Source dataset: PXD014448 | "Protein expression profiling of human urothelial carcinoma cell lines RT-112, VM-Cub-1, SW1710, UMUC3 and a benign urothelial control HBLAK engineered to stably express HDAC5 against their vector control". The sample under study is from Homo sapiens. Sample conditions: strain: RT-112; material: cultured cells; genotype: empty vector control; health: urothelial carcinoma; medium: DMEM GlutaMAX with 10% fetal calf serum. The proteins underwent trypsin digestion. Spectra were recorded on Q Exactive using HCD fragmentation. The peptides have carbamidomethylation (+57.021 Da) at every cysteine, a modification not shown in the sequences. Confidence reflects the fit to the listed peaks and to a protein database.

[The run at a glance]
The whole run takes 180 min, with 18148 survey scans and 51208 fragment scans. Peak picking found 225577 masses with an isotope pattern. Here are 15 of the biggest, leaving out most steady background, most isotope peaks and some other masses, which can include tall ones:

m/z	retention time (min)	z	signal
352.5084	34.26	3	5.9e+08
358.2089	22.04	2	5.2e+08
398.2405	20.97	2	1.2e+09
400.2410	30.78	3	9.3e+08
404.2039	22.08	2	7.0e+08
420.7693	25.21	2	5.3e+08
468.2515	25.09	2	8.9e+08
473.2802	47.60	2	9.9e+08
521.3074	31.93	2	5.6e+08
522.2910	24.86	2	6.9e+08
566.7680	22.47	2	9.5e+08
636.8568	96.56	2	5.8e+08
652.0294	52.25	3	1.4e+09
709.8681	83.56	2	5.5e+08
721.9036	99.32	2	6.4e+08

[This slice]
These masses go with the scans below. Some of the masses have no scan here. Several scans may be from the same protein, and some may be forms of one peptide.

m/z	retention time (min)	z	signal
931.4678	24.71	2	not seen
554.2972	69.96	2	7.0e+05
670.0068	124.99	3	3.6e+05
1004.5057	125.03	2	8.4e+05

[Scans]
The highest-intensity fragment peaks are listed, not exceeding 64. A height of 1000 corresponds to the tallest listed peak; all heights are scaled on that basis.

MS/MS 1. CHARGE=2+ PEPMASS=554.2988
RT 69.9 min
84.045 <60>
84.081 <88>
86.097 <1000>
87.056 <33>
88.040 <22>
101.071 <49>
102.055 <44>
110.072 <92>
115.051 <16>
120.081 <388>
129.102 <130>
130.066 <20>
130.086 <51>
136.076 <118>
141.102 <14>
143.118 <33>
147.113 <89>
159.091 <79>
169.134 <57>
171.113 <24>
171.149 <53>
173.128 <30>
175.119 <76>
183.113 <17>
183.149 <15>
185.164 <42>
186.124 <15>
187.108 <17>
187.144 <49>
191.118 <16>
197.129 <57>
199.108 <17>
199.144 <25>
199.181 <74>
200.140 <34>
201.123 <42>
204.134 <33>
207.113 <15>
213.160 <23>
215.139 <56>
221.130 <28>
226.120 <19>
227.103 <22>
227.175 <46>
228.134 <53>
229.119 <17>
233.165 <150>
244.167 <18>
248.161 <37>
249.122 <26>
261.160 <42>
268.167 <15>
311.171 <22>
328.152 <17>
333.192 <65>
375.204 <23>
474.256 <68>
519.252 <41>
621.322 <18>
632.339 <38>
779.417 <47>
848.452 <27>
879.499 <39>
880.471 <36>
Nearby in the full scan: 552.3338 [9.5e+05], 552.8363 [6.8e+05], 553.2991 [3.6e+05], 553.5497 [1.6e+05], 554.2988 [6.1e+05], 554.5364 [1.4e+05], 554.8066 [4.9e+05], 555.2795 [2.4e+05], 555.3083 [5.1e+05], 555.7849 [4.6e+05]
Labelled peaks: y1 +K 147.113, y2 +W 333.192, y4 +GE 519.252, y5 +I 632.339, y6 +F 779.417, y7 +T 880.471, b2 +GG 115.051, b3 +L 228.134, y1-18 129.102, y1-17 130.086, b4-18 311.171, a2 87.056, a3 200.140, int GL-28 143.118, int GL 171.113, int LT-28 187.144, int LT-18 197.129, int LT 215.139, int TF-28 221.130, int TF 249.122, Imm-E-18 84.045, Imm-K-17 84.081, Imm-L/I 86.097, Imm-E 102.055, Imm-F 120.081, Imm-W 159.091
Match: GGLTFIGEWK
Conf.: 99%
Source protein: Mannosyl-oligosaccharide 1,2-alpha-mannosidase IB (MAN1A2, O60476)
Probable second peptide in the scan: FINLFPETK, charge 2, m/z 554.81; its peaks: y2 248.161, b2 261.160, b3 375.204, y4 474.256, y5 621.322, y7 848.452

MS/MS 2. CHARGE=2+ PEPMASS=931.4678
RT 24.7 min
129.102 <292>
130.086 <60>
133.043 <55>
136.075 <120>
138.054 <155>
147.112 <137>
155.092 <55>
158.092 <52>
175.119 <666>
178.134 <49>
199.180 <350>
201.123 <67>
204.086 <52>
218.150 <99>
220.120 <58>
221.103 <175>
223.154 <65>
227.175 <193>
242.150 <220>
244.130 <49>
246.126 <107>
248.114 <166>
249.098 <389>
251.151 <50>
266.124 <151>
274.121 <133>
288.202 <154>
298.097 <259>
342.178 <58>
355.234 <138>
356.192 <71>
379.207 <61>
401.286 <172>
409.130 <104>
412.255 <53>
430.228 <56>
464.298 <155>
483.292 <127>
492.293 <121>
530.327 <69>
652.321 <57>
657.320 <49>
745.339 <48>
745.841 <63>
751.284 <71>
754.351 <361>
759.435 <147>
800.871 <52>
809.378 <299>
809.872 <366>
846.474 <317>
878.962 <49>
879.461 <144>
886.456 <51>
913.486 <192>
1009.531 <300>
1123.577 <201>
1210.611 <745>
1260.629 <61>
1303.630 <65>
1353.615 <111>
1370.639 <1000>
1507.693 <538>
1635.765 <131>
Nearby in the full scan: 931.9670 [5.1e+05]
Labelled peaks: y1 +R 175.119, y2 +L 288.202, y3 +L 401.286, y4 +E 530.327, y6 +TQ 759.435, y7 +S 846.474, y8 +Y 1009.531, y9 +N 1123.577, y10 +S 1210.611, y11 +C 1370.639, y12 +H 1507.693, y12^2 754.351, y13 +Q 1635.765, b2 +II 227.175, b3 +Q 355.234, b4 +H 492.293, b5 +C 652.321, y1-17 158.092, y11-17 1353.615, y12-18^2 745.339, y12-17^2 745.841, y13-18^2 809.378, y13-17^2 809.872, a2 199.180, a4 464.298, int IQ 242.150, int QH 266.124, int HC 298.097, int IQH 379.207, Imm-C(cam) 133.043, Imm-Y 136.075
Match: IIQHCSNYSTQELLR
Conf.: 99%
Source protein: Dynamin-1-like protein (DNM1L, O00429)

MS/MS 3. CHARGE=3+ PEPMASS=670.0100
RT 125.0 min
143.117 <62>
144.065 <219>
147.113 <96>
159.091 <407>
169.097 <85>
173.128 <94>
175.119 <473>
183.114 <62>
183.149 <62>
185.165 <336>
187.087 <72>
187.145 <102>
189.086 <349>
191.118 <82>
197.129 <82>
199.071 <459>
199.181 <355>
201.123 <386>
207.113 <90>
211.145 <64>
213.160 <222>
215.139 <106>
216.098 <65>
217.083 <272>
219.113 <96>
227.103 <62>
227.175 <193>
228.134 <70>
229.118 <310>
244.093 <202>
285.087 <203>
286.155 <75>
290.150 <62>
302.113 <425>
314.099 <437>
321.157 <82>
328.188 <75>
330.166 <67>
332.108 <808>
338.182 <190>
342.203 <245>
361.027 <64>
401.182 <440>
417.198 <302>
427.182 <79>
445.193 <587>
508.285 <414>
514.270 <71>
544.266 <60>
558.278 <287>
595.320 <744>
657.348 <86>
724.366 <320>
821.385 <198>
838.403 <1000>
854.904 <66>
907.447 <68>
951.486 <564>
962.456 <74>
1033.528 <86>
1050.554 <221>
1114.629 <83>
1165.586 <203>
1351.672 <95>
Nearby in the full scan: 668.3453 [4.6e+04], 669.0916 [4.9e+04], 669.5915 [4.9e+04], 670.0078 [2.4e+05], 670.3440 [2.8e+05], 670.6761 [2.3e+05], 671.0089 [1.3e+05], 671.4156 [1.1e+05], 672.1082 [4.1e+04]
Labelled peaks: y1 +R 175.119, y2 +Y 338.182, y4 +GL 508.285, y5 +S 595.320, y6 +E 724.366, y7 +N 838.403, y8 +I 951.486, y9 +V 1050.554, y10 +D 1165.586, y11 +W 1351.672, b2 +DT 217.083, b3 +D 332.108, b4 +I 445.193, b5 +I 558.278, b6 +V 657.348, y2-17 321.157, y7-17 821.385, y9-17 1033.528, b2-18 199.071, b3-18 314.099, b4-18 427.182, a2 189.086, a4 417.198, int IV-28 185.165, int II-28 199.181, int DI-28 201.123, int IV 213.160, int NE-28 216.098, int II 227.175, int IN 228.134, int DI 229.118, int NE 244.093, int VW 286.155, int WD 302.113, int DVI 328.188, int TDI 330.166, int DII 342.203, int VWD 401.182, Imm-W 159.091
Match: DTDIIVWDVINESGLYR
Conf.: 90%
Source protein: WD repeat-containing protein 3 (WDR3, Q9UNX4)

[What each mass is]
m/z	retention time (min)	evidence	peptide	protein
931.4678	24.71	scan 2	IIQHCSNYSTQELLR	DNM1L
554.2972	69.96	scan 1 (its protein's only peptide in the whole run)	GGLTFIGEWK	MAN1A2 (rests on one peptide)
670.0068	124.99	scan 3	DTDIIVWDVINESGLYR	WDR3
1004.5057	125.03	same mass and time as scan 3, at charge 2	DTDIIVWDVINESGLYR	WDR3